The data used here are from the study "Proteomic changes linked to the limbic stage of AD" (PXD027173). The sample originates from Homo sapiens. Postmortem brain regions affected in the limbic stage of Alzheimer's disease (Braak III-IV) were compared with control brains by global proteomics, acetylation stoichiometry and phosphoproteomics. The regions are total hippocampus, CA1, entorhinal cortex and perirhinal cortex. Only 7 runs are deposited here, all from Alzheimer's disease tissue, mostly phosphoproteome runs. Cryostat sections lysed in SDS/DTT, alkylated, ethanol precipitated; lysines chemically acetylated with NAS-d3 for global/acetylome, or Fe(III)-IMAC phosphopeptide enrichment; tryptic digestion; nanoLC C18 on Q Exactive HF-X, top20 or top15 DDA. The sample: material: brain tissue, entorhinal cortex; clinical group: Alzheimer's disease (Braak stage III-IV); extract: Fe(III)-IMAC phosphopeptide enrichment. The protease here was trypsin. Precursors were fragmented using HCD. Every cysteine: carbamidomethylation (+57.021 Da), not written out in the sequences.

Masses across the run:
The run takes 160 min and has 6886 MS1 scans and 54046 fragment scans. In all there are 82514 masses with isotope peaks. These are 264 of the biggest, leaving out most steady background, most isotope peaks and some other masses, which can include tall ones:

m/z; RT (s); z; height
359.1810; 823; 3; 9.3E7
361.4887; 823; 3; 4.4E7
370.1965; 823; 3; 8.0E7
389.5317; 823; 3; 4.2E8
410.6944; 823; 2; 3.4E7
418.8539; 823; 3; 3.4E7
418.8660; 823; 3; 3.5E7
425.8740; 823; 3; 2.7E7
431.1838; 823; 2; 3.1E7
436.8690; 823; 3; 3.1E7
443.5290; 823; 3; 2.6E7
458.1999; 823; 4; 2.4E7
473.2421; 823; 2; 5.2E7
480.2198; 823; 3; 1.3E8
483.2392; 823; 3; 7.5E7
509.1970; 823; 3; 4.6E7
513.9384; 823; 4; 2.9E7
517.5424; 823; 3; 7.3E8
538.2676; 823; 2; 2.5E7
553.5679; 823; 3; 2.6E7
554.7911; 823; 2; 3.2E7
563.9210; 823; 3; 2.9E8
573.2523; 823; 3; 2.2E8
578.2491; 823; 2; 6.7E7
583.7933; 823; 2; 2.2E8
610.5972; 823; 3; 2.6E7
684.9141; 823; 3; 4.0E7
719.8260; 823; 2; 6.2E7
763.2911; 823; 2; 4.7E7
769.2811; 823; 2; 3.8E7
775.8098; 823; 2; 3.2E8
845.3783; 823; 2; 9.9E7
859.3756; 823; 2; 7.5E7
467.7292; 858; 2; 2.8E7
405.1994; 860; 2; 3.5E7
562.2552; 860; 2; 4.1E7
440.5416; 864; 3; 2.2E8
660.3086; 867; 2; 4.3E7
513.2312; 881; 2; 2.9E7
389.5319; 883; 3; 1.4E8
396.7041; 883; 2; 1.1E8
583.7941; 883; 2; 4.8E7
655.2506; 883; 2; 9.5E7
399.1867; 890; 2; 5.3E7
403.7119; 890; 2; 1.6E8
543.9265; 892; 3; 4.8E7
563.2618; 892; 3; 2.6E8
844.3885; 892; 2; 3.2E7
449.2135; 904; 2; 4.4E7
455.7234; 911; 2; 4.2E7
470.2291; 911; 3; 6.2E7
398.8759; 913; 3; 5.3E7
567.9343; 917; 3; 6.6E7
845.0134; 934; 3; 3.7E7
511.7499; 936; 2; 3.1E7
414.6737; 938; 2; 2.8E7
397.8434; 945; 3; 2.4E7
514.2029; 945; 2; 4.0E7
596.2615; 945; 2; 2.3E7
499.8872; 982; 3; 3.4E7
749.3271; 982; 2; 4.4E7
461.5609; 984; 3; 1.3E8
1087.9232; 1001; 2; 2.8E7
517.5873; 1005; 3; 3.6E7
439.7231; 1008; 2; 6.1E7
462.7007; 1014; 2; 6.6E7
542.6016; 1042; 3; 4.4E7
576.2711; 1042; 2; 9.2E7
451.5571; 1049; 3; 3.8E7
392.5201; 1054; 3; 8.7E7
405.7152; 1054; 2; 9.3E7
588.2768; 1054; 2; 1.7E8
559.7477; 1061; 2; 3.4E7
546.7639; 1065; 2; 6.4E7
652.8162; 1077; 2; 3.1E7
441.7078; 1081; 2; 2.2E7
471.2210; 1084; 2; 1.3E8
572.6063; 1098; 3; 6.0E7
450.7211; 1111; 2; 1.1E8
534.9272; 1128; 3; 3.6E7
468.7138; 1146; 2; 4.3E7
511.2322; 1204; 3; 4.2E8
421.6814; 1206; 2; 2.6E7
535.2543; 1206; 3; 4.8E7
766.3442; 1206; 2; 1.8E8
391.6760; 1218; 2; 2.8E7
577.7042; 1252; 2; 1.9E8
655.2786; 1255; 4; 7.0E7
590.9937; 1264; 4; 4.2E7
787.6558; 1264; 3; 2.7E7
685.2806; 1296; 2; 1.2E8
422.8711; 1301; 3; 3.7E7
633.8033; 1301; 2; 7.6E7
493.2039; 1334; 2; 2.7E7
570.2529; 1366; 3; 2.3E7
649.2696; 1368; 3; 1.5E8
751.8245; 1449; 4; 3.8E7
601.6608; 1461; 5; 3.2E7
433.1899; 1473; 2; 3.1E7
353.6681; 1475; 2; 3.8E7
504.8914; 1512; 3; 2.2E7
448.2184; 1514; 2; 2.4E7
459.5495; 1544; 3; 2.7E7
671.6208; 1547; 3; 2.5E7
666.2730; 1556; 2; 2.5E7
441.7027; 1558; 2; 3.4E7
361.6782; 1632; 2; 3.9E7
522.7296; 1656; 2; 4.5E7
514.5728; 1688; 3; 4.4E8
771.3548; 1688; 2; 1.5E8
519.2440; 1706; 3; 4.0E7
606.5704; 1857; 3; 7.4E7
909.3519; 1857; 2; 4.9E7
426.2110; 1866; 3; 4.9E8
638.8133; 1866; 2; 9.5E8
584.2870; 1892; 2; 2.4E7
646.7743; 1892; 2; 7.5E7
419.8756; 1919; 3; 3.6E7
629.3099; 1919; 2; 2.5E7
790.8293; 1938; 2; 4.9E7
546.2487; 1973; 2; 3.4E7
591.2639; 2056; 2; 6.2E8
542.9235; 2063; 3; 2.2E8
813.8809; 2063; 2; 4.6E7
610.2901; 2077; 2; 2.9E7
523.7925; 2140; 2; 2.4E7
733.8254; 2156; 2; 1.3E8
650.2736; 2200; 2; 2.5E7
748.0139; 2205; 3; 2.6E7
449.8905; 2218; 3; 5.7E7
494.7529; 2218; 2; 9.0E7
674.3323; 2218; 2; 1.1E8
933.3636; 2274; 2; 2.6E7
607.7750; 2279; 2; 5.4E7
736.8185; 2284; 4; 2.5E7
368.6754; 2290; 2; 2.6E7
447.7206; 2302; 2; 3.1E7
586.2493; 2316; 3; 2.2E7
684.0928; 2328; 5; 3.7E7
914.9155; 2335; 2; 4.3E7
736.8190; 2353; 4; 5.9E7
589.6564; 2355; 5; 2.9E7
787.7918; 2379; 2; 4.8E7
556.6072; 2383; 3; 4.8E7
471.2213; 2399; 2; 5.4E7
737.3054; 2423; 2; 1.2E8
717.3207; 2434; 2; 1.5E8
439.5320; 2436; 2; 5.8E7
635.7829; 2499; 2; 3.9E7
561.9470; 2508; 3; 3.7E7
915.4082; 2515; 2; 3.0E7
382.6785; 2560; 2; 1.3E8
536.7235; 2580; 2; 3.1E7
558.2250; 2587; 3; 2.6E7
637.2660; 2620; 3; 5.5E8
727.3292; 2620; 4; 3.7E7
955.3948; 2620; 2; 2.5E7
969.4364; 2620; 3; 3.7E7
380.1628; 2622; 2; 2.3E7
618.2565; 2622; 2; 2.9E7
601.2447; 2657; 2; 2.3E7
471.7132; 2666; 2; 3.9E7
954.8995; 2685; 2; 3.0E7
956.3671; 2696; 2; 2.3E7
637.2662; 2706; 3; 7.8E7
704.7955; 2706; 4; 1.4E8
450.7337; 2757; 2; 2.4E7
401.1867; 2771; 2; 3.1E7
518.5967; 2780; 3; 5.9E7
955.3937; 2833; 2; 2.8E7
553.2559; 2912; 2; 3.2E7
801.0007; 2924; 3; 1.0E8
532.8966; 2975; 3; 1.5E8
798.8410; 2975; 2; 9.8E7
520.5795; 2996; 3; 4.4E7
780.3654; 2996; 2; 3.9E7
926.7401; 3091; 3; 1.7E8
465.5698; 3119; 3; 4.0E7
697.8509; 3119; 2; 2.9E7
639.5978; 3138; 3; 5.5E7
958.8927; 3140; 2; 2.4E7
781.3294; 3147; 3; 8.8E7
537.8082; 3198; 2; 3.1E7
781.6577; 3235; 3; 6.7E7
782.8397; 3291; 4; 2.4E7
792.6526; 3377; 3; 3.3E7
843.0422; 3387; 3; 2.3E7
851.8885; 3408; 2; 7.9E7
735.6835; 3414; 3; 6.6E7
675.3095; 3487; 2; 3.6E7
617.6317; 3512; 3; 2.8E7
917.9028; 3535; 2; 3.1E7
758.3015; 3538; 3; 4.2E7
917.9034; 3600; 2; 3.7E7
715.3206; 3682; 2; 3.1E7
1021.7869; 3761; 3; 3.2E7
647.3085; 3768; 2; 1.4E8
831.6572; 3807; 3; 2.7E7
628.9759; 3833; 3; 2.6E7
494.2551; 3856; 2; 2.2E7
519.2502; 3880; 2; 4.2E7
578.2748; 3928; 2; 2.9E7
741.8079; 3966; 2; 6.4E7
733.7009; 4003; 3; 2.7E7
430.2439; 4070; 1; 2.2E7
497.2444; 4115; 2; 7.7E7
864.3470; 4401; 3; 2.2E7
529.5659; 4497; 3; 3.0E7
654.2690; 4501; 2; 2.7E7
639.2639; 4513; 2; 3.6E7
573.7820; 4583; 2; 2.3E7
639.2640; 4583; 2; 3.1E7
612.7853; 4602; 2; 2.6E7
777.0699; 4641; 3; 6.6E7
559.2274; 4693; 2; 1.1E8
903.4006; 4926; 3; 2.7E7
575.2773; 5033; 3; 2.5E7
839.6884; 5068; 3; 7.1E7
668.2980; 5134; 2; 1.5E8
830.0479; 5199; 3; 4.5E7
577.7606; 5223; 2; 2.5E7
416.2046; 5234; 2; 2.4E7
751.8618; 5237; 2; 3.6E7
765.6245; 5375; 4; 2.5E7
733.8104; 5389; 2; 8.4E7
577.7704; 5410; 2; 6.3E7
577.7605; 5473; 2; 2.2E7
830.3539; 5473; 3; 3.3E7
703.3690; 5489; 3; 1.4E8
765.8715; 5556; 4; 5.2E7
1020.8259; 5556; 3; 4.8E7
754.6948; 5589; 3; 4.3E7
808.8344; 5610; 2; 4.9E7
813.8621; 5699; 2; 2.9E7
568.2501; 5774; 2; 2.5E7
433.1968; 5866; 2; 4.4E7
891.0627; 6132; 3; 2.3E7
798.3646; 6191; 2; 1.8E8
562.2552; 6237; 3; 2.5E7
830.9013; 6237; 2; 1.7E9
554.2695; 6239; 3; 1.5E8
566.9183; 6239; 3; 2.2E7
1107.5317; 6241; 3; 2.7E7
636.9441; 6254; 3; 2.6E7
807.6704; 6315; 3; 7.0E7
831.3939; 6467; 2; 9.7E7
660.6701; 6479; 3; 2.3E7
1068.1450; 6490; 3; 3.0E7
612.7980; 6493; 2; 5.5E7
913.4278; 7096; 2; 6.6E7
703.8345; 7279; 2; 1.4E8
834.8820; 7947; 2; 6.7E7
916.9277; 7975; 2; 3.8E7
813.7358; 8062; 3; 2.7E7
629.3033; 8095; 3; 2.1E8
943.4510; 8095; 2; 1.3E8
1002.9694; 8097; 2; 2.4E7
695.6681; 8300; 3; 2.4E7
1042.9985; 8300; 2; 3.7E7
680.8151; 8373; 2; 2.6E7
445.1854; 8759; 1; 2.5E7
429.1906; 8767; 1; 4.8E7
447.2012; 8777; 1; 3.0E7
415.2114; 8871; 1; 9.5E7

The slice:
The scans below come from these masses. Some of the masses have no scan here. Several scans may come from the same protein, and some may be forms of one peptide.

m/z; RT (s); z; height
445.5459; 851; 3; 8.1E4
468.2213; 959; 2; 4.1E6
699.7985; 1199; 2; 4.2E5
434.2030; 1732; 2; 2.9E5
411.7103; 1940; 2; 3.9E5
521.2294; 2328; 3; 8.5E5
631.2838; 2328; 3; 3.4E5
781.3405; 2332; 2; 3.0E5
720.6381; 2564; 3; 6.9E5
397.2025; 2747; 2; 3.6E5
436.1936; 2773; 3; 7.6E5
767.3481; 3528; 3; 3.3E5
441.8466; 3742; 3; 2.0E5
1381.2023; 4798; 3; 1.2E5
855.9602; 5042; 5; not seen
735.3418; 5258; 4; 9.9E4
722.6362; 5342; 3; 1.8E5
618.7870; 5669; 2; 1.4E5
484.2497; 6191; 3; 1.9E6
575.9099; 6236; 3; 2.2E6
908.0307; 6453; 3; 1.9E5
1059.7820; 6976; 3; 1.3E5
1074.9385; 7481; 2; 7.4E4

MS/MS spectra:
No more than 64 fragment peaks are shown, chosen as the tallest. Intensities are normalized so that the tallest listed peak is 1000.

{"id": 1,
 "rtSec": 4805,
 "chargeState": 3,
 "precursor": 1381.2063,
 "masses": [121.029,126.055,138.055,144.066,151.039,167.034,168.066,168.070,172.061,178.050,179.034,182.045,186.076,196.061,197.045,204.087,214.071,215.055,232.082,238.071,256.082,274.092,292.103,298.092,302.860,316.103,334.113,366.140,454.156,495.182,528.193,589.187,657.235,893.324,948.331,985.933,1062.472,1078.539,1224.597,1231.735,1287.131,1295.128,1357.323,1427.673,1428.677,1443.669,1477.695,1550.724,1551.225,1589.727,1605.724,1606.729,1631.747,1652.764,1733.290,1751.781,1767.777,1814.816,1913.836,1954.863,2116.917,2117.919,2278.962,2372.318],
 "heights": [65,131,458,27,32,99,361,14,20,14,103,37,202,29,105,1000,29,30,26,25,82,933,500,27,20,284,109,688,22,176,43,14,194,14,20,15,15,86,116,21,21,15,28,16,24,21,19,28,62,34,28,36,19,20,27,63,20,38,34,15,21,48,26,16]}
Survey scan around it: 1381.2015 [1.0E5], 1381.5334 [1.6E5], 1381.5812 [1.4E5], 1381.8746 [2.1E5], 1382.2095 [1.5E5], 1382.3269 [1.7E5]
Match: unidentified

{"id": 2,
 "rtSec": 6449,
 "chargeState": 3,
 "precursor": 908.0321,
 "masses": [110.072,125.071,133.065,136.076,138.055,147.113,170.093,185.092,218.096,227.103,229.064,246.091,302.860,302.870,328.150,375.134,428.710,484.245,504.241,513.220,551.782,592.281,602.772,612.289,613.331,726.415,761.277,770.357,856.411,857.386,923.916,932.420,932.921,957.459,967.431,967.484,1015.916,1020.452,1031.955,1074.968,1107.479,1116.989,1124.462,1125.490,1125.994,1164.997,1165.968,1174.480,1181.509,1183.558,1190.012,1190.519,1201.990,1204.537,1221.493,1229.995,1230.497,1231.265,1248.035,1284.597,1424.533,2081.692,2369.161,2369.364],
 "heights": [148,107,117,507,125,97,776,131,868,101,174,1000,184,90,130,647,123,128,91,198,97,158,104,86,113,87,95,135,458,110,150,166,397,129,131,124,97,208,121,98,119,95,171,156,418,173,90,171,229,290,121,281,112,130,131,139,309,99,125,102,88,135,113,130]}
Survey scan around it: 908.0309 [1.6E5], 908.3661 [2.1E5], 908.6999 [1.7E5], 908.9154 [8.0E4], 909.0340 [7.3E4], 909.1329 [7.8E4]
Match: NMETSES[+79.9663]PESHETPETPFVGHWN - 95%
From: BTB/POZ domain-containing protein 8 (BTBD8, Q5XKL5)
Peak assignments:
246.09 b_2
218.10 a_2
375.13 b_3
856.41 y_7
1230.50 y_21-NH3^2
1183.56 y_10
1190.52 y_21-H3PO4^2 iso1
513.22 y_4
229.06 b_2-NH3
1174.48 y_20^2
932.42 y_16^2
592.28 y_10^2
1125.49 y_20-H3PO4^2
110.07 imm H
1230.00 y_21-H2O^2
328.15 ETP internal
957.46 y_8
428.71 y_7^2
1190.01 y_21-H3PO4^2
1284.60 y_11
227.10 PE internal
1074.97 y_19-H3PO4^2
1015.92 y_17^2
761.28 b_7-H3PO4
1165.97 y_20-NH3^2
612.29 y_5

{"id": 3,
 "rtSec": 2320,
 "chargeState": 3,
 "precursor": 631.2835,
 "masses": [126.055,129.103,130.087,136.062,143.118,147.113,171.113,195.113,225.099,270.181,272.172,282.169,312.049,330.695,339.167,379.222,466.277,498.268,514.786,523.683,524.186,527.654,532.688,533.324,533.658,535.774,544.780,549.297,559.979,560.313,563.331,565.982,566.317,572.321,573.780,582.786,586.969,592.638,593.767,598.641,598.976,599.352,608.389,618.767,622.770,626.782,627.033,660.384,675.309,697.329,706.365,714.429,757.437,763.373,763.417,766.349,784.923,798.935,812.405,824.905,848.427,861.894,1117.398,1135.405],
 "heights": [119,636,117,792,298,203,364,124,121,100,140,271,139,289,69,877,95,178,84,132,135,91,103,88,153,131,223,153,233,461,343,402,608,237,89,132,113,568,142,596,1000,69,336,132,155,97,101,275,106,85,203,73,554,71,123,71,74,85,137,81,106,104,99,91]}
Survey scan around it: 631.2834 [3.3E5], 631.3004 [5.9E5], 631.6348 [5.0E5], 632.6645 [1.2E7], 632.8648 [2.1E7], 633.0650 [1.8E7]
Match: SHSGTS[+79.9663]PDNTAPPPPPPR - 55%; else SHSGT[+79.9663]SPDNTAPPPPPPR - 15%; else SHS[+79.9663]GTSPDNTAPPPPPPR - 15%
Same sequence; the site is what is uncertain.
From: RalBP1-associated Eps domain-containing protein 1 (REPS1, Q96D71)
Peak assignments, taking the likeliest candidate:
379.22 y_7^2
757.44 y_7
563.33 y_5
330.70 y_6^2
660.38 y_6
282.17 y_5^2
272.17 y_2
524.19 b_10-H2O^2 iso1
523.68 b_10-H2O^2
225.10 b_2
532.69 b_10^2
1117.40 b_11-H2O
466.28 y_4
1135.41 b_11

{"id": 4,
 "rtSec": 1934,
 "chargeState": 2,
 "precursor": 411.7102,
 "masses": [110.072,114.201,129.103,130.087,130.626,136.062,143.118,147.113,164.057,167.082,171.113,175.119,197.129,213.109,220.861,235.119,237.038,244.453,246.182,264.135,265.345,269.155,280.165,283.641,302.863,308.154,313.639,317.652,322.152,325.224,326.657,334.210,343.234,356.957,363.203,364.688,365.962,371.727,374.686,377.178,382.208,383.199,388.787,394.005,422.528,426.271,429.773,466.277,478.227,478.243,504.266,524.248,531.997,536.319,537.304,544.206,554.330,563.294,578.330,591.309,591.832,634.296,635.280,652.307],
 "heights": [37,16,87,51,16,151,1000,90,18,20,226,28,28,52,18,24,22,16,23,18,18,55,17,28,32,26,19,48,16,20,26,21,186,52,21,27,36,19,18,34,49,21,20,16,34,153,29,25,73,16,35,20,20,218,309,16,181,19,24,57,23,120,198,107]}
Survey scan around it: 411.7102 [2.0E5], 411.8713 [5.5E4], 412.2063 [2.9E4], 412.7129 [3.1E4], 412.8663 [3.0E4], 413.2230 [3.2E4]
Match: GLQT[+79.9663]PVK - 99%
From: Synemin (SYNM, O15061)
Peak assignments:
143.12 a_2
171.11 b_2
635.28 y_5-NH3
343.23 y_3
554.33 y_5-H3PO4
426.27 y_4-H3PO4
634.30 y_5-H2O
652.31 y_5
147.11 y_1
129.10 y_1-H2O
130.09 y_1-NH3
382.21 b_4-H3PO4
317.65 y_5-H2O^2
197.13 PV internal
326.66 y_5^2
578.33 b_6-H3PO4
246.18 y_2
334.21 y_6-H3PO4^2
383.20 y_6^2
524.25 y_4
325.22 y_3-H2O
374.69 y_6-NH3^2

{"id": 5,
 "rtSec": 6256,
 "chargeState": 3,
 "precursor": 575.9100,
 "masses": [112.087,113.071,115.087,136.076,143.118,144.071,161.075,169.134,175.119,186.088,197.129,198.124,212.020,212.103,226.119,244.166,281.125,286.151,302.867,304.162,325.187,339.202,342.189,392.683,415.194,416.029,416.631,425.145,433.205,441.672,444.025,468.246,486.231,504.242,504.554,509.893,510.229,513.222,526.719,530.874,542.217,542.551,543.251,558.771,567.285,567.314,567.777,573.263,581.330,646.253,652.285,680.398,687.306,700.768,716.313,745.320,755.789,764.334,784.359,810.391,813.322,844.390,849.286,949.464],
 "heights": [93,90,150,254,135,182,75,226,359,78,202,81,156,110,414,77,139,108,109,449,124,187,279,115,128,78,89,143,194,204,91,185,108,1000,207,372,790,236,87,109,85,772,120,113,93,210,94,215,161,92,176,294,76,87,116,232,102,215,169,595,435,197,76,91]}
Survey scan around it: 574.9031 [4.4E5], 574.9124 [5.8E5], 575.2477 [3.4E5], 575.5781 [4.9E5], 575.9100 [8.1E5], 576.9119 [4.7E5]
Match: not identified

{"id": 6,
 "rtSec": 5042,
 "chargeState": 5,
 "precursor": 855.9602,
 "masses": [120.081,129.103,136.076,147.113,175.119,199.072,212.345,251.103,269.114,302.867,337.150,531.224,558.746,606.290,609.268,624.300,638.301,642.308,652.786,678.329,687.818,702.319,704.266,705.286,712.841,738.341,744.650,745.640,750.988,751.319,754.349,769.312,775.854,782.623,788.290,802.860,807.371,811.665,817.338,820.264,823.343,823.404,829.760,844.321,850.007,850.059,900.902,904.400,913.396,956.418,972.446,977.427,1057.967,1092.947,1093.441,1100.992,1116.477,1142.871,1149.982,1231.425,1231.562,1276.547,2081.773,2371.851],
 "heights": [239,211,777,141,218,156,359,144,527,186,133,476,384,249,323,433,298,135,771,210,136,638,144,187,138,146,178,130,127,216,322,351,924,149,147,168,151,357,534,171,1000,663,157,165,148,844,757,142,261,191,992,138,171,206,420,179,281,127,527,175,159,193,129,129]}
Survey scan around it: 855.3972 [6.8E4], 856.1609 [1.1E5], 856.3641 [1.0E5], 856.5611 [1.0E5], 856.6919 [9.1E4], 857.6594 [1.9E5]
Match: QPQENTT[+79.9663]HVEEVTEAGDSEGEQSYFVSTPDEHPGGHDR - 40%; else QPQENT[+79.9663]THVEEVTEAGDSEGEQSYFVSTPDEHPGGHDR - 40%; else QPQENTTHVEEVT[+79.9663]EAGDSEGEQSYFVSTPDEHPGGHDR - 5%
Same sequence; the site is what is uncertain.
From: Synemin (SYNM, O15061)
Peak assignments, taking the likeliest candidate:
775.85 y_14^2
136.08 imm Y
652.79 y_12^2
900.90 y_16^2
702.32 y_13^2
558.75 y_10^2
609.27 y_11^2
638.30 y_6
1116.48 y_10
120.08 imm F
175.12 y_1
956.42 y_17-NH3^2
1057.97 y_19^2
802.86 b_14-H3PO4^2
738.34 b_13-H3PO4^2
904.40 y_8
687.82 b_12-H3PO4^2
337.15 b_3-NH3

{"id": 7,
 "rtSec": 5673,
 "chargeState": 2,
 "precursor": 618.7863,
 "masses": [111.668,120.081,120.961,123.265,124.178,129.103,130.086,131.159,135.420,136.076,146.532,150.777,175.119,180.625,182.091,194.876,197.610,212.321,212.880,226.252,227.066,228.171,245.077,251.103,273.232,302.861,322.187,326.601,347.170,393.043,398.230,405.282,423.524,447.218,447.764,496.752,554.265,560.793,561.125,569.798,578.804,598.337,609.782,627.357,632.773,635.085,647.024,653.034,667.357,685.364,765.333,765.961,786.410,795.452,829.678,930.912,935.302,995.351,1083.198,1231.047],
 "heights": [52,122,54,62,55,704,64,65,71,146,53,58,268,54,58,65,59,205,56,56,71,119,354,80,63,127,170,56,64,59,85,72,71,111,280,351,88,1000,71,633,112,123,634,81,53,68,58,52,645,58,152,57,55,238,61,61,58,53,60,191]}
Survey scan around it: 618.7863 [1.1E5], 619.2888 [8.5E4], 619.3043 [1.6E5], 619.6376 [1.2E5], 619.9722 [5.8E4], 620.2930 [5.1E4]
Match: EDVKS[+79.9663]YLFR - 99%
From: Excitatory amino acid transporter 1 (SLC1A3, P43003)
Peak assignments:
667.36 y_5-H3PO4
609.78 parent-H2O^2
569.80 parent-H3PO4^2
245.08 b_2
496.75 y_7^2
447.76 y_7-H3PO4^2
175.12 y_1
795.45 y_6-H3PO4
322.19 y_2
765.33 y_5
136.08 imm Y
598.34 y_4
120.08 imm F
228.17 VK internal
447.22 y_6^2
554.27 y_8^2
398.23 y_6-H3PO4^2
227.07 b_2-H2O

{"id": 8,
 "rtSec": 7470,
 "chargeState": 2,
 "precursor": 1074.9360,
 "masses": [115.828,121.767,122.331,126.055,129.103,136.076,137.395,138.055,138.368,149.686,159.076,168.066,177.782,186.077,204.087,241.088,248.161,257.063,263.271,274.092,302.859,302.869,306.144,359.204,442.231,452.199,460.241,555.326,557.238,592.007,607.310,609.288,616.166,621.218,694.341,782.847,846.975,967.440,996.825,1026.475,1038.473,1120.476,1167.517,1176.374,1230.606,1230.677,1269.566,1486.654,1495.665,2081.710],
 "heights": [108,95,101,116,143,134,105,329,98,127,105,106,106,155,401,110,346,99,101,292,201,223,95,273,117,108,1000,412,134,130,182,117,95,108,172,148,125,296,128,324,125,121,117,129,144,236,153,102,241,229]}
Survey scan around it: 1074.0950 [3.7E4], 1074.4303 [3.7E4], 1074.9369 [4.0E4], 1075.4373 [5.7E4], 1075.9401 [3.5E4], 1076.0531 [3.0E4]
Match: [-17.0265]-QFTQS[+79.9663]PETEASADSFPDTK - 85%
From: Synemin (SYNM, O15061)
Peak assignments:
460.24 y_4
248.16 y_2
967.44 y_9
607.31 y_5
694.34 y_6
129.10 y_1-H2O
557.24 b_5-H3PO4
1038.47 y_10
1167.52 y_11
442.23 y_4-H2O

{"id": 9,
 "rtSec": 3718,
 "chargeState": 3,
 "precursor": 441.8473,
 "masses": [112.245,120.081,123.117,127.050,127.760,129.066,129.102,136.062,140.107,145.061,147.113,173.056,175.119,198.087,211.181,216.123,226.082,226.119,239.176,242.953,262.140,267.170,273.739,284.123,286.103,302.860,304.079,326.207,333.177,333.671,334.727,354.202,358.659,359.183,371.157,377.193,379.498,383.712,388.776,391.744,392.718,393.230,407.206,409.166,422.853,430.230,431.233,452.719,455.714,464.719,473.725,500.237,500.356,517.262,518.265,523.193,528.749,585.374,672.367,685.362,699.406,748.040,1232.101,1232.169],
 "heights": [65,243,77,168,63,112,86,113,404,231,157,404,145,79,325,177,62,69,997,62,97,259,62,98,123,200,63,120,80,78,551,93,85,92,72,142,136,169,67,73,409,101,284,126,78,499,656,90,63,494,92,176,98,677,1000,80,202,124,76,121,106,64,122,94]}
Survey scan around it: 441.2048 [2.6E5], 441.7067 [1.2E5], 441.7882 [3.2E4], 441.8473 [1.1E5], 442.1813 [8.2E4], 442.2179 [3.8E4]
Match: no peptide assigned

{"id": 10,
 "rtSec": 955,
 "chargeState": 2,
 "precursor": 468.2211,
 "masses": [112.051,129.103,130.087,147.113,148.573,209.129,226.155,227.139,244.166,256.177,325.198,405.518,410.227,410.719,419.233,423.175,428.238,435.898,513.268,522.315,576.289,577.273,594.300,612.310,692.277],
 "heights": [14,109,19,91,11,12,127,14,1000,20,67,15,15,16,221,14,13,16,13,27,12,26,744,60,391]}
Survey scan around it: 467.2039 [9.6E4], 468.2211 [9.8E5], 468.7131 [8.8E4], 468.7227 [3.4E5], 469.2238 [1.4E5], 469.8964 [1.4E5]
Match: RVS[+79.9663]GPDPK - 99%
From: Ubiquitin-like modifier-activating enzyme 1 (UBA1, P22314)
Peak assignments:
244.17 y_2
594.30 b_6-H3PO4
692.28 b_6
419.23 parent-H3PO4^2
226.16 y_2-H2O
129.10 y_1-H2O
147.11 y_1
325.20 b_3-H3PO4
256.18 b_2
130.09 y_1-NH3
227.14 y_2-NH3
423.18 b_3
513.27 y_5

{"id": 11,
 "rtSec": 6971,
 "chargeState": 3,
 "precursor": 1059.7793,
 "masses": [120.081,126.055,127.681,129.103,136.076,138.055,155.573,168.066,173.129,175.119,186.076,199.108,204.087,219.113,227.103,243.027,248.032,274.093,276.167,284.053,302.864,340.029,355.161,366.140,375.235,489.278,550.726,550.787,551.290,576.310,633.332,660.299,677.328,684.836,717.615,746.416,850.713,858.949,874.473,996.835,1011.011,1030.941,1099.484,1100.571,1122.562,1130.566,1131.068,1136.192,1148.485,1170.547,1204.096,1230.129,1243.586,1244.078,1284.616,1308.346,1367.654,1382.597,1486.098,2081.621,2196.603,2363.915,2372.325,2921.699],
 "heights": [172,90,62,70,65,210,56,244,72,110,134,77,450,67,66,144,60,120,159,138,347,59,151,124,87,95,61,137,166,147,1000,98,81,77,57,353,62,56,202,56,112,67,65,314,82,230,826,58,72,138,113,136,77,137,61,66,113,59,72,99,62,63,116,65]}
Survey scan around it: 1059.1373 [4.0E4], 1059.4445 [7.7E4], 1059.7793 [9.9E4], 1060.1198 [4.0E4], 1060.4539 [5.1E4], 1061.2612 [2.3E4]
Match: FASGN[+0.9840]TVADGYSSSDSFTS[+79.9663]DPEQIGSNVTR - 50%; else FASGNTVADGYSSSDSFTS[+79.9663]DPEQIGSNVTR isolated at M+1 - 35%
Either deamidation, or the instrument picked a heavier isotope.
From: RalBP1-associated Eps domain-containing protein 1 (REPS1, Q96D71)
Peak assignments, taking the likeliest candidate:
633.33 y_6
746.42 y_7
1100.57 y_10
874.47 y_8
120.08 imm F
551.29 y_10^2 iso1
276.17 y_2
355.16 PEQ internal
576.31 y_5
550.79 y_10^2
175.12 y_1
660.30 b_7-H2O
489.28 y_4
375.24 y_3
1148.49 y_21-H2O^2
219.11 b_2
136.08 imm Y
1284.62 y_12-H3PO4
1382.60 y_12

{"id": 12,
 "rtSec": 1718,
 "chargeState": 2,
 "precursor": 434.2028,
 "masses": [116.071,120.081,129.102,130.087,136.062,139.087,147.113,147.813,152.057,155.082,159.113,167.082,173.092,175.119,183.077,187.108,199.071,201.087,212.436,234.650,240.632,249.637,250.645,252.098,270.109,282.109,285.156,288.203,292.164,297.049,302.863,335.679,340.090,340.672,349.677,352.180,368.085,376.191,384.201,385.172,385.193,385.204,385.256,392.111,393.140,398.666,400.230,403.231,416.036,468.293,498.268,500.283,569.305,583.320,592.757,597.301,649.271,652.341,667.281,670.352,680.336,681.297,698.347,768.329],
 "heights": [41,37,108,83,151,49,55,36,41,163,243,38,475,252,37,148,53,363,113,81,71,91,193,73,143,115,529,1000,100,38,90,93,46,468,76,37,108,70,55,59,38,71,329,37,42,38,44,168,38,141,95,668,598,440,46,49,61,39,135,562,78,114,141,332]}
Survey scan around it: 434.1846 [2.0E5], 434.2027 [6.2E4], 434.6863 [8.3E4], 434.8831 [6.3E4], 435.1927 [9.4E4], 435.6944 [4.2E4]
Match: SVT[+79.9663]PDLR - 80%
Peak assignments:
288.20 y_2
500.28 y_4
583.32 y_5-H3PO4
175.12 y_1
159.11 a_2
250.65 y_4^2
403.23 y_3
187.11 b_2
681.30 y_5
292.16 y_5-H3PO4^2

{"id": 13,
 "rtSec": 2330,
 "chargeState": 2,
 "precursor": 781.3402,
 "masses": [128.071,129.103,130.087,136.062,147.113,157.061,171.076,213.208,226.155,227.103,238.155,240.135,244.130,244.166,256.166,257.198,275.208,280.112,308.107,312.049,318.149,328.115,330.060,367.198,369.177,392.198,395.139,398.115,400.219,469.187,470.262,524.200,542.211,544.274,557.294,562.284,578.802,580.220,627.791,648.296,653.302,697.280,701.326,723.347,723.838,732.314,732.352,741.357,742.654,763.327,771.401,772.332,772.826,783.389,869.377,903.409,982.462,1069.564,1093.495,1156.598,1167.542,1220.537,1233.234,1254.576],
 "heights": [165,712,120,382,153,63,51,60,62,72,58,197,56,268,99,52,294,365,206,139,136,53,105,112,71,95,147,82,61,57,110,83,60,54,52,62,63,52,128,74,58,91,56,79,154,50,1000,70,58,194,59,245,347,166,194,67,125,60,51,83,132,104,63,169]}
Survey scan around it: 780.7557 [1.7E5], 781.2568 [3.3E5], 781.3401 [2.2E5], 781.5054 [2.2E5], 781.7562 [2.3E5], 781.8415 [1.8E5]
Match: CFSGQLSEKNS[+79.9663]PK - 98%
From: BTB/POZ domain-containing protein 8 (BTBD8, Q5XKL5)
Peak assignments:
732.35 parent-H3PO4^2
129.10 y_1-H2O
280.11 a_2
772.83 parent-NH3^2
244.17 y_2
772.33 parent-H2O^2
308.11 b_2
869.38 y_7
1254.58 y_11
147.11 y_1
395.14 b_3
1167.54 y_10
627.79 y_11^2
982.46 y_8
130.09 y_1-NH3
1220.54 b_11-H3PO4
1156.60 y_11-H3PO4
578.80 y_11-H3PO4^2
226.16 y_2-H2O
1069.56 y_10-H3PO4
771.40 y_7-H3PO4
653.30 y_5
701.33 y_12^2
580.22 b_5
1093.50 y_9-NH3

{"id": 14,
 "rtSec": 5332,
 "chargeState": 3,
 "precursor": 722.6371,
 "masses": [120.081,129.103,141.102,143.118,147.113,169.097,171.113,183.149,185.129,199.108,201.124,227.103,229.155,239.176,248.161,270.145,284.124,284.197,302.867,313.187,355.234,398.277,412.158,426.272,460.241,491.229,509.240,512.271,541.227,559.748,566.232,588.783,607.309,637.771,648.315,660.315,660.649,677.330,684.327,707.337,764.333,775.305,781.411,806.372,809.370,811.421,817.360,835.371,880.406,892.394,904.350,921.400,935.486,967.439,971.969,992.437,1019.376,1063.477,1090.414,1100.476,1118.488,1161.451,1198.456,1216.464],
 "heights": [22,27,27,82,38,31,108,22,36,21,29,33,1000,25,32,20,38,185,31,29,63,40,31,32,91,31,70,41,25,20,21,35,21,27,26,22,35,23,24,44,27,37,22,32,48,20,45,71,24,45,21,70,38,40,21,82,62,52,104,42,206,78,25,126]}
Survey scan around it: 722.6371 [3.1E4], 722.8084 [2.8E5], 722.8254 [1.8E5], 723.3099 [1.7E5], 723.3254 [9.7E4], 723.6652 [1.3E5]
Compared with scan 8, this peptide measures about 17.03 Da heavier. The peaks in common include scan 8's y_2, y_4, y_5 and y_9.
Match: QFTQS[+79.9663]PETEASADSFPDTK - 80%
From: Synemin (SYNM, O15061), if the peptide is right
Peak assignments:
460.24 y_4
809.37 y_7
967.44 y_9
147.11 y_1
248.16 y_2
129.10 y_1-H2O
880.41 y_8
120.08 imm F
607.31 y_5

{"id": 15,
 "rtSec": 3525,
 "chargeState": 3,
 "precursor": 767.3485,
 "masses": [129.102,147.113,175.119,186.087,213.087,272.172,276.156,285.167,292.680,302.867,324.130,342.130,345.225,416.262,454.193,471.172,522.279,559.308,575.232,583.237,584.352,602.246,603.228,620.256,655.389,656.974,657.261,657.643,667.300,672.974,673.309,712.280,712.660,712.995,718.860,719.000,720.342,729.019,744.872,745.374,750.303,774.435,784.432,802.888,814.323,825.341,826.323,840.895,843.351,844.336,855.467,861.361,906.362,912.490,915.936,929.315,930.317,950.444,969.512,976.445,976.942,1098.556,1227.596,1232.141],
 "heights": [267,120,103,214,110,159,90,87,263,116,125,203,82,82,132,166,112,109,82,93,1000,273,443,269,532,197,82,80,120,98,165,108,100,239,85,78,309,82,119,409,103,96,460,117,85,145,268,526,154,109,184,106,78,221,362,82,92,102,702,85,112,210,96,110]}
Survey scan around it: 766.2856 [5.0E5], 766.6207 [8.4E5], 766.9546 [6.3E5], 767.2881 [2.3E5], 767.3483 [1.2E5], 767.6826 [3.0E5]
Match: QRS[+79.9663]PAPGSPDEEGGAEAPAAGIR - 99%
From: Synemin (SYNM, O15061)
Peak assignments:
584.35 y_6
969.51 y_11
655.39 y_7
840.90 y_18^2
784.43 y_8
603.23 b_5-NH3
915.94 y_20-H2O^2
720.34 y_15^2
602.25 b_5-H2O
620.26 b_5
292.68 y_6^2
912.49 y_10
186.09 GGA internal
1098.56 y_12
342.13 PDE internal
855.47 y_9
471.17 PDEE internal
843.35 b_8-H2O
454.19 PGSPD internal
522.28 b_5-H3PO4
213.09 PD internal
844.34 b_8-NH3
861.36 b_8
175.12 y_1
1227.60 y_13
583.24 PGSPDE internal
285.17 b_2
814.32 b_16-H2O^2
416.26 y_4
657.26 b_12-H2O^2
345.23 y_3

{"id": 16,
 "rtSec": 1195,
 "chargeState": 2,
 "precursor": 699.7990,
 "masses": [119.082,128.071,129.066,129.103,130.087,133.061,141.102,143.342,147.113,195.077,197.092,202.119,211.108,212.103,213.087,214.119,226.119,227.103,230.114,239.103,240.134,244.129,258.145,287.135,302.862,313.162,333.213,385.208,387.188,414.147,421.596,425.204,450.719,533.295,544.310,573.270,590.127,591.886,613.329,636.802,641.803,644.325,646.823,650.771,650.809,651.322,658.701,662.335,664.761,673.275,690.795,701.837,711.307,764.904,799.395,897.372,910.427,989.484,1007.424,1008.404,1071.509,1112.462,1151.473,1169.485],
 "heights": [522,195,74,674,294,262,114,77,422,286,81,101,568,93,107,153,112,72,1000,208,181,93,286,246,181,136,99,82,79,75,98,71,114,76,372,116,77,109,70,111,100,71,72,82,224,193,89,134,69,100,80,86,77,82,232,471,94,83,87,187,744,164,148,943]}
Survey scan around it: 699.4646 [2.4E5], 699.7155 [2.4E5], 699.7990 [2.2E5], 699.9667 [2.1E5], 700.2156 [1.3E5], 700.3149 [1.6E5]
Match: TQGSQGES[+79.9663]PNSVK - 99%
From: BTB/POZ domain-containing protein 8 (BTBD8, Q5XKL5)
Peak assignments:
230.11 b_2
1169.49 y_11
1071.51 y_11-H3PO4
129.10 y_1-H2O
897.37 y_8
147.11 y_1
544.31 y_5
130.09 y_1-NH3
287.14 b_3
799.40 y_8-H3PO4
650.81 parent-H3PO4^2
1008.40 y_9-NH3
1112.46 y_10
1151.47 y_11-H2O
213.09 b_2-NH3
202.12 a_2
333.21 y_3
212.10 b_2-H2O
1007.42 y_9-H2O
690.80 parent-H2O^2
711.31 y_6
613.33 y_6-H3PO4

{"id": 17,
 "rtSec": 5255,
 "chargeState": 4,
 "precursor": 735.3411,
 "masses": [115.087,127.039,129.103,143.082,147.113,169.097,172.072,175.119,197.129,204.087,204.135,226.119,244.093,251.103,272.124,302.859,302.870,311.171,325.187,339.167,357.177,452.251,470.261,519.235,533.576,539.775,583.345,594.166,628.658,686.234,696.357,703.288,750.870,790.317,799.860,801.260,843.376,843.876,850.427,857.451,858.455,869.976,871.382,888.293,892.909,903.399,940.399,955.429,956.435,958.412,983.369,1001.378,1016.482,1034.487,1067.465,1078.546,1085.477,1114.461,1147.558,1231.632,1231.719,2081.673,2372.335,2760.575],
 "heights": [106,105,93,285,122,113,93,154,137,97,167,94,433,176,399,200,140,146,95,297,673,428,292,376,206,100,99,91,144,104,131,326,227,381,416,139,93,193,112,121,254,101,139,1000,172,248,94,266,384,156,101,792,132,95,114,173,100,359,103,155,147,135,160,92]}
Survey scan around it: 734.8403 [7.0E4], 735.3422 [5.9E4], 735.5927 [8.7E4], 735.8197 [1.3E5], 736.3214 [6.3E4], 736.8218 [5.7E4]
Match: TSADAQEPASPVVSPQQS[+79.9663]PPTSPHTWR - 90%
From: RalBP1-associated Eps domain-containing protein 1 (REPS1, Q96D71)
Peak assignments:
799.86 y_13^2
703.29 b_7
750.87 y_13-H3PO4^2
533.58 y_13^3
1078.55 y_9
892.91 y_15^2
958.41 b_10
175.12 y_1
871.38 b_9
696.36 y_5
1147.56 y_10-H3PO4
539.78 y_9^2
1034.49 y_18^2
940.40 b_10-H2O
843.38 y_14^2

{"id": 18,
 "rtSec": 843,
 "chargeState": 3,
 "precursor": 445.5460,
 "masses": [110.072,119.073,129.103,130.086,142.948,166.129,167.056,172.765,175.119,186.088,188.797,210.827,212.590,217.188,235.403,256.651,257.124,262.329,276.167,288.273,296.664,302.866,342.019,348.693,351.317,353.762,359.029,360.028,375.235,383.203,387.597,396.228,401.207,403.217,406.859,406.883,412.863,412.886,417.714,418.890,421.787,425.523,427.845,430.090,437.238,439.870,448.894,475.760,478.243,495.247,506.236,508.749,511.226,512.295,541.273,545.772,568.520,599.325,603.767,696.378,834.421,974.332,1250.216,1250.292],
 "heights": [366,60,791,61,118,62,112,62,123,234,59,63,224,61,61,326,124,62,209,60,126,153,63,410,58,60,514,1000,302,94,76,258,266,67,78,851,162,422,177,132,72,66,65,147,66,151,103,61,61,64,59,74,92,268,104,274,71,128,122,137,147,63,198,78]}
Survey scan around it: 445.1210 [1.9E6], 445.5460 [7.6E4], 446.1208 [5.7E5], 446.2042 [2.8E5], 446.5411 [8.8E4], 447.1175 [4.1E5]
Match: KGQASS[+79.9663]PSHVTR - 95%
From: A-kinase anchor protein 6 (AKAP6, Q13023)
Peak assignments:
412.89 parent-H3PO4^3
348.69 y_6^2
110.07 imm H
256.65 y_4^2
375.24 y_3
512.30 y_4
276.17 y_2
439.87 parent-NH3^3
696.38 y_6
599.33 y_5
257.12 GQA internal
175.12 y_1
603.77 y_11^2
541.27 b_6-H3PO4
383.20 y_7-H3PO4^2
511.23 y_9^2

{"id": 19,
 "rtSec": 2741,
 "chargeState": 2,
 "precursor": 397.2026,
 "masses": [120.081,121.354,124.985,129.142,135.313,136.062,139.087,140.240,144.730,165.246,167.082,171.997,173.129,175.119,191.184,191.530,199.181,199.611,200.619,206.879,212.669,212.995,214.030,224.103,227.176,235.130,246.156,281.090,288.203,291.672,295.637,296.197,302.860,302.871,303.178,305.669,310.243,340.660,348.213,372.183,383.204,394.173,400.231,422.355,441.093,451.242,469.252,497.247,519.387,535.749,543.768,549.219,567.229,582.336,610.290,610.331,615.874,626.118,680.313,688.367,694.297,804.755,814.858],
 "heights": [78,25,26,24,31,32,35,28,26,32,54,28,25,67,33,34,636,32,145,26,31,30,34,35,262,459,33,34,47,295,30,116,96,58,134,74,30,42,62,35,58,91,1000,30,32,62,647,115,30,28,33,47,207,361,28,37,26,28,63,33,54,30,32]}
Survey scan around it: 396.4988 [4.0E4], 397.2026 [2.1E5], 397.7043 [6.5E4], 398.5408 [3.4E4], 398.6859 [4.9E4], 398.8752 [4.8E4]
Match: LLS[+79.9663]PGAR - 99%
From: Catechol O-methyltransferase (COMT, P21964)
Peak assignments:
400.23 y_4
469.25 y_5-H3PO4
199.18 a_2
235.13 y_5-H3PO4^2
582.34 y_6-H3PO4
291.67 y_6-H3PO4^2
227.18 b_2
567.23 y_5
200.62 y_4^2
303.18 y_3
296.20 b_3-H3PO4
394.17 b_3
175.12 y_1
680.31 y_6
348.21 parent-H3PO4^2
383.20 y_4-NH3
549.22 y_5-H2O
340.66 y_6^2
281.09 LS[+79.9663] internal
246.16 y_2

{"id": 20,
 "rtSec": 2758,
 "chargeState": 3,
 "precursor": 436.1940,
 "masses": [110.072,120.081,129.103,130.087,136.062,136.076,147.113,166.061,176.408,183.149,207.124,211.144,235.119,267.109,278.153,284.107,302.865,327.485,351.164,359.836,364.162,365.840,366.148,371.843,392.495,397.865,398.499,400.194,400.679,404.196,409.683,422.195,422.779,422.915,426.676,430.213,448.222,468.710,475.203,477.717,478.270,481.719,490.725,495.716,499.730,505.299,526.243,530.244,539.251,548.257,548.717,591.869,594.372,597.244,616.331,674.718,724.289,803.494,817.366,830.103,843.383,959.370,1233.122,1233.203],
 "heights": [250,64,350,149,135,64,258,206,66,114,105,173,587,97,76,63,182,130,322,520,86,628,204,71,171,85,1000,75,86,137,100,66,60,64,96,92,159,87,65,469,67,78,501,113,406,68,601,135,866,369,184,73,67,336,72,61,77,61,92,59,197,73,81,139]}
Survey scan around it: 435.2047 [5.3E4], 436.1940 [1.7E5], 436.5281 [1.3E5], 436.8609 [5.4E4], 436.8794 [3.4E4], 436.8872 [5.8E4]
Match: IPHEFHTS[+79.9663]MK - 50%; else IPHEFHT[+79.9663]SMK - 45%
Same sequence; the site is what is uncertain.
From: Synemin (SYNM, O15061)
Peak assignments, taking the likeliest candidate:
398.50 y_9^3
499.73 y_8-H3PO4^2
548.26 y_9-H3PO4^2
129.10 y_1-H2O
597.24 y_9^2
147.11 y_1
110.07 imm H
366.15 y_8^3
548.72 y_8^2
211.14 b_2
448.22 y_4-H3PO4
130.09 y_1-NH3
183.15 a_2
364.16 PHE internal
278.15 y_2
959.37 y_7
120.08 imm F

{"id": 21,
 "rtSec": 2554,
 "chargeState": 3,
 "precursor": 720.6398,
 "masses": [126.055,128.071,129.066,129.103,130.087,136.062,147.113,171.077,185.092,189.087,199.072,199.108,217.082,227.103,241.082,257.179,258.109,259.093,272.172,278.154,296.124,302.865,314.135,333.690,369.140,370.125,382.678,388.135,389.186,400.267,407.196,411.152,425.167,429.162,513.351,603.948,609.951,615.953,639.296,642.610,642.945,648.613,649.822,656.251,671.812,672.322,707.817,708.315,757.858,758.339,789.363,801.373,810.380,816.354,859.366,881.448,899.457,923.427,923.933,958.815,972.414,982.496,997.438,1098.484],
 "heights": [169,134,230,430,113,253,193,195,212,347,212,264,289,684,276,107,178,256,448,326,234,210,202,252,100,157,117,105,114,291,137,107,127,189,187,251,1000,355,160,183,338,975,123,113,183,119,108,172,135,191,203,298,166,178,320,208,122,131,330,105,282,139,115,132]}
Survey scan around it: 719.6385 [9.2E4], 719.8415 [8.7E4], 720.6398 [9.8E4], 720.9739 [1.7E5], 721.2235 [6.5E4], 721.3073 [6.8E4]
Match: ESPESDTGSATTSS[+79.9663]DDIKPR - 55%; else ESPESDTGSATTS[+79.9663]SDDIKPR - 45%
Same sequence; the site is what is uncertain.
From: BTB/POZ domain-containing protein 8 (BTBD8, Q5XKL5)
Peak assignments, taking the likeliest candidate:
648.61 y_18^3
272.17 y_2
189.09 a_2
859.37 y_16^2
400.27 y_3
217.08 b_2
972.41 y_18^2
296.12 b_3-H2O
199.07 b_2-H2O
314.14 b_3
758.34 y_14^2
429.16 PESD internal
513.35 y_4
708.32 y_13^2 iso1
810.38 y_16-H3PO4^2
1098.48 y_9
923.43 y_18-H3PO4^2
425.17 b_4-H2O
899.46 y_8-H3PO4
997.44 y_8
707.82 y_13^2
257.18 y_4^2

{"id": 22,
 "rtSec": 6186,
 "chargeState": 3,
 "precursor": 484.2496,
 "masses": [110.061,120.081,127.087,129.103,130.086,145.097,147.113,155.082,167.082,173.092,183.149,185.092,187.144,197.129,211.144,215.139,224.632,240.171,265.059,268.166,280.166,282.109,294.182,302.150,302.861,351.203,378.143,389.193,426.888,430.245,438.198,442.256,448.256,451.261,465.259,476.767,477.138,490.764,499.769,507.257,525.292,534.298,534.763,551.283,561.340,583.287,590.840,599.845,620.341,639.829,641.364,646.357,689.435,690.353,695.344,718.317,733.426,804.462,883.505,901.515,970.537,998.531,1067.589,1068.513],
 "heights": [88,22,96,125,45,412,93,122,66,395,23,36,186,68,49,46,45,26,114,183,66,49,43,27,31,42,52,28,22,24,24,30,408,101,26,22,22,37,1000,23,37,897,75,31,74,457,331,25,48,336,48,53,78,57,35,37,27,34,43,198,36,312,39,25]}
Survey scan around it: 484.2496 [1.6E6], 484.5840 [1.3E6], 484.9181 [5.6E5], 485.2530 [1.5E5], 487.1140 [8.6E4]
Match: ATLPS[+79.9663]PDKLPGFK - 99%
From: Ubiquitin-like modifier-activating enzyme 1 (UBA1, P22314)
Peak assignments:
534.30 y_10-H3PO4^2
583.29 y_10^2
145.10 a_2
448.26 y_4
173.09 b_2
639.83 y_11^2
590.84 y_11-H3PO4^2
901.52 y_8
187.14 TL-CO internal
268.17 b_3-H2O
129.10 y_1-H2O
155.08 b_2-H2O
265.06 PS[+79.9663] internal
451.26 y_8^2
147.11 y_1
689.44 y_6
534.76 y_9^2
561.34 y_5
197.13 TL-H2O internal
690.35 y_12^2
378.14 LPS[+79.9663] internal
211.14 LP internal
641.36 y_12-H3PO4^2
215.14 TL internal
130.09 y_1-NH3
224.63 y_4^2
294.18 y_2
883.51 y_8-H2O
351.20 y_3
1067.59 y_10-H3PO4
718.32 PS[+79.9663]PDKL internal
970.54 y_9-H3PO4
804.46 y_7
442.26 y_8-H2O^2
389.19 y_10^3
302.15 PGF internal
1068.51 y_9
430.25 y_4-H2O
183.15 LP-CO internal
477.14 PS[+79.9663]PD internal
426.89 y_11^3
120.08 imm F

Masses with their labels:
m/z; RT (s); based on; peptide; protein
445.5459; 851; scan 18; KGQASS[+79.9663]PSHVTR; AKAP6
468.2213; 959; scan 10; RVS[+79.9663]GPDPK; UBA1
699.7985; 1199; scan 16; TQGSQGES[+79.9663]PNSVK; BTBD8
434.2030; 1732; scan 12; SVT[+79.9663]PDLR (uncertain); -
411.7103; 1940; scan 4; GLQT[+79.9663]PVK; SYNM
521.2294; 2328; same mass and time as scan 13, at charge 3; CFSGQLSEKNS[+79.9663]PK; BTBD8
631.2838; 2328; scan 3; SHSGTS[+79.9663]PDNTAPPPPPPR (site uncertain); REPS1
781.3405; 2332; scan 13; CFSGQLSEKNS[+79.9663]PK; BTBD8
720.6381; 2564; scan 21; ESPESDTGSATTSS[+79.9663]DDIKPR (site uncertain); BTBD8
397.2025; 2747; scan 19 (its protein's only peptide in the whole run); LLS[+79.9663]PGAR; COMT (rests on one peptide)
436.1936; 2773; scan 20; IPHEFHTS[+79.9663]MK (site uncertain); SYNM
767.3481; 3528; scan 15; QRS[+79.9663]PAPGSPDEEGGAEAPAAGIR; SYNM
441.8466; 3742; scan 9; unlabelled; -
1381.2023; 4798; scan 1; unlabelled; -
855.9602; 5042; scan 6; QPQENTT[+79.9663]HVEEVTEAGDSEGEQSYFVSTPDEHPGGHDR (site uncertain); SYNM
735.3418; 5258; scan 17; TSADAQEPASPVVSPQQS[+79.9663]PPTSPHTWR; REPS1
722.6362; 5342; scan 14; QFTQS[+79.9663]PETEASADSFPDTK (uncertain); SYNM, if the peptide is right
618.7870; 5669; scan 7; EDVKS[+79.9663]YLFR; SLC1A3
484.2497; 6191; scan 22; ATLPS[+79.9663]PDKLPGFK; UBA1
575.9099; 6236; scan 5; unlabelled; -
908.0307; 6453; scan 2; NMETSES[+79.9663]PESHETPETPFVGHWN; BTBD8
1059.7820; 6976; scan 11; FASGN[+0.9840]TVADGYSSSDSFTS[+79.9663]DPEQIGSNVTR (uncertain); REPS1
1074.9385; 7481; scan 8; [-17.0265]-QFTQS[+79.9663]PETEASADSFPDTK; SYNM

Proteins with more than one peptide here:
- Scans 2, 13, 16 and 21: 4 peptides of BTB/POZ domain-containing protein 8 (BTBD8, Q5XKL5). These scans cover residues 859-871, 1201-1236 and 1246-1265 of its 1792 residues.
- Scans 3, 11 and 17: 3 peptides of RalBP1-associated Eps domain-containing protein 1 (REPS1, Q96D71). These scans cover residues 153-179, 503-532 and 535-552 of its 796 residues.
- Scans 4, 6, 8, 15 and 20: 5 peptides of Synemin (SYNM, O15061). These scans cover residues 595-601, 649-667, 807-844, 929-938 and 1042-1064 of its 1565 residues. Scan 14 may belong here too.
- Scans 10 and 22: 2 peptides of Ubiquitin-like modifier-activating enzyme 1 (UBA1, P22314). These scans cover residues 11-18 and 831-843 of its 1058 residues.